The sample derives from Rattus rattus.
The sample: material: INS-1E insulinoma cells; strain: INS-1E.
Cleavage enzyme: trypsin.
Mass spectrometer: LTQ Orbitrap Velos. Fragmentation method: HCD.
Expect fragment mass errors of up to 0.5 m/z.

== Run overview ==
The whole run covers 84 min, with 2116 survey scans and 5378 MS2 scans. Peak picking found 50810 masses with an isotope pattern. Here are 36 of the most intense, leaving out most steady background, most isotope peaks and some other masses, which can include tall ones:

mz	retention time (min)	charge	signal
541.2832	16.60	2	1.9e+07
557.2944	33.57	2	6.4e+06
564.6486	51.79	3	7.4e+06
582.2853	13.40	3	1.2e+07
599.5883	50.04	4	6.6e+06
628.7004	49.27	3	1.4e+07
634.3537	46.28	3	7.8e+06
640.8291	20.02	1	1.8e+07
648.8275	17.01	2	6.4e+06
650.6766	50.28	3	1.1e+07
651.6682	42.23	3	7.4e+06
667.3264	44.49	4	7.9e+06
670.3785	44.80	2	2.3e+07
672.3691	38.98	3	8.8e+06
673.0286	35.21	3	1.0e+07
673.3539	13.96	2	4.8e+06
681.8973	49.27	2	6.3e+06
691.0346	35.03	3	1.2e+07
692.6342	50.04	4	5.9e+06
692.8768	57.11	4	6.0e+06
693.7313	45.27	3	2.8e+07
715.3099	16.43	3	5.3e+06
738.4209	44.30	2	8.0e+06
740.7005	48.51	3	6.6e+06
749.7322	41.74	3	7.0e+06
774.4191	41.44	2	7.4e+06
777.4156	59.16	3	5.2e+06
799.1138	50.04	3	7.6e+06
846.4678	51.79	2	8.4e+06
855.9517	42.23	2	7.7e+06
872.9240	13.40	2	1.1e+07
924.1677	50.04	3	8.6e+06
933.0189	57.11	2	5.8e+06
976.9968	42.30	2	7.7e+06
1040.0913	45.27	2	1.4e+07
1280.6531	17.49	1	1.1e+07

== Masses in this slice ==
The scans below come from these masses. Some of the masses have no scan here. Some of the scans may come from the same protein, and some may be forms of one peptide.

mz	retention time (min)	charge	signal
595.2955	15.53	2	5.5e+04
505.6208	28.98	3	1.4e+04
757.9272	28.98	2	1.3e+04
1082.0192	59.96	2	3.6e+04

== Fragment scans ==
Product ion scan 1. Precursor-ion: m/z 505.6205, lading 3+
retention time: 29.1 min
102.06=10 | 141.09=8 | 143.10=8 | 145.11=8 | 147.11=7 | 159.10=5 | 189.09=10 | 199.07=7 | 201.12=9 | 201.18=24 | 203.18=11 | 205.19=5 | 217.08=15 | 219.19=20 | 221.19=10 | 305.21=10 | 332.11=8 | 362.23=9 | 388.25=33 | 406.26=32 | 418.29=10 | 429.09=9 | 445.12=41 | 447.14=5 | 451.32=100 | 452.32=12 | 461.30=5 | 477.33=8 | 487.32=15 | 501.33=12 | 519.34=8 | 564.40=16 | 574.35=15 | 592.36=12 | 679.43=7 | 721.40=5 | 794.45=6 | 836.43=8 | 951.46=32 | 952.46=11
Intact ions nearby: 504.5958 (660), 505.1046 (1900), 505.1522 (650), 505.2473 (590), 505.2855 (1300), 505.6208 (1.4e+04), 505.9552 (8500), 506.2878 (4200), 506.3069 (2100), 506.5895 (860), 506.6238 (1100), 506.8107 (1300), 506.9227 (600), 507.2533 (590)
Ranked matches: {"[iTRAQ8plex]-TVSEDDLK[iTRAQ8plex]": "strong"}
Fragment annotation:
b1	406.26
y1	451.32
y1 iso1	452.32
a2	477.33
b2-H2O	487.32
y2	564.40
b3-H2O	574.35
b3	592.36
y3	679.43
b4	721.40
y4	794.45
b5	836.43
b6	951.46
b6 iso1	952.46

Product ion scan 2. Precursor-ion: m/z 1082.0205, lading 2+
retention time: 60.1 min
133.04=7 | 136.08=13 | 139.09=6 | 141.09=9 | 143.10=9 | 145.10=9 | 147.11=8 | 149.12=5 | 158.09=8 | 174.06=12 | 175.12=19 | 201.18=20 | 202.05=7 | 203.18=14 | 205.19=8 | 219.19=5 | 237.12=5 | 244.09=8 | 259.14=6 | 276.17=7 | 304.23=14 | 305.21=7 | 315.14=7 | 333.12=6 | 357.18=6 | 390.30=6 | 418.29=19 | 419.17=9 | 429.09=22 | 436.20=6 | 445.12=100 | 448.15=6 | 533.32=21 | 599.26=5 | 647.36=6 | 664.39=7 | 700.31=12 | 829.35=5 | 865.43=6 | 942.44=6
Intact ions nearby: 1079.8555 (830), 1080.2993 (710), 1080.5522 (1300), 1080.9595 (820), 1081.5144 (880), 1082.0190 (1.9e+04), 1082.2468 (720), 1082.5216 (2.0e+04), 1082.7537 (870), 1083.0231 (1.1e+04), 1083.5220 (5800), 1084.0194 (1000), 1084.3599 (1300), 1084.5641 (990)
Ranked matches: {"[iTRAQ8plex]-TQNIM[Oxidation]YDMISDLNER": "very weak", "[iTRAQ8plex]-TQNIMYDM[Oxidation]ISDLNER": "very weak", "[iTRAQ8plex]-NC[Carbamidomethyl]GFVAFM[Oxidation]NRRDAER": "very weak"}
Fragment annotation for the first candidate:
imm. Y	136.08
y1-NH3	158.09
y1	175.12
y2	304.23
y3	418.29
y7-NH3	829.35

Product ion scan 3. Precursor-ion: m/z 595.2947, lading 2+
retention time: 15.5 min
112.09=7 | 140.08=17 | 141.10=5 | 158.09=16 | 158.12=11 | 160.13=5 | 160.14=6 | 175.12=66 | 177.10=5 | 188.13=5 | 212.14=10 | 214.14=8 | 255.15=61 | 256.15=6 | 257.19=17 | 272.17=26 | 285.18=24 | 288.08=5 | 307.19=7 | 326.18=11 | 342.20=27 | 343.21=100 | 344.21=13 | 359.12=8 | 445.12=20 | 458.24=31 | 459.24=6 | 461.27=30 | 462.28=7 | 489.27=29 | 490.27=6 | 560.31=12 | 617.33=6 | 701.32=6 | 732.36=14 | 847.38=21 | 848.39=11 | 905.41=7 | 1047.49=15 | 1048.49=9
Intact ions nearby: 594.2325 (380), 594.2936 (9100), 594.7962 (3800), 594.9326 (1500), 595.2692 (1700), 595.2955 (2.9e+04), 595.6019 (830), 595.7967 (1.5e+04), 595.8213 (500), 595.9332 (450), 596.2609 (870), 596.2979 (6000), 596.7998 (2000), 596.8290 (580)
Ranked matches: {"[Acetyl]-ASAAARVWC[Carbamidomethyl]R": "moderate"}
Fragment annotation:
y1-NH3	158.09
y1	175.12
b3	272.17
b4-NH3 or b7-H2O++	326.18
b4	343.21
y6	847.38
y6 iso1	848.39

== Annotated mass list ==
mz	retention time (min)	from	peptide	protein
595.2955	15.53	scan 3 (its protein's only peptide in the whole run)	[Acetyl]-ASAAARVWC[Carbamidomethyl]R (uncertain)	Ndufs3, if the peptide is right (rests on one peptide)
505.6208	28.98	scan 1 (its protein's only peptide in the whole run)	[iTRAQ8plex]-TVSEDDLK[iTRAQ8plex]	Mylk (rests on one peptide)
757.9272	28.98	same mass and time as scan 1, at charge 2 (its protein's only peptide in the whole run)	[iTRAQ8plex]-TVSEDDLK[iTRAQ8plex]	Mylk (rests on one peptide)
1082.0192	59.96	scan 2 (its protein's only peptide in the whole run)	[iTRAQ8plex]-TQNIM[Oxidation]YDMISDLNER (only a guess)	Kcnn2, if the peptide is right (rests on one peptide)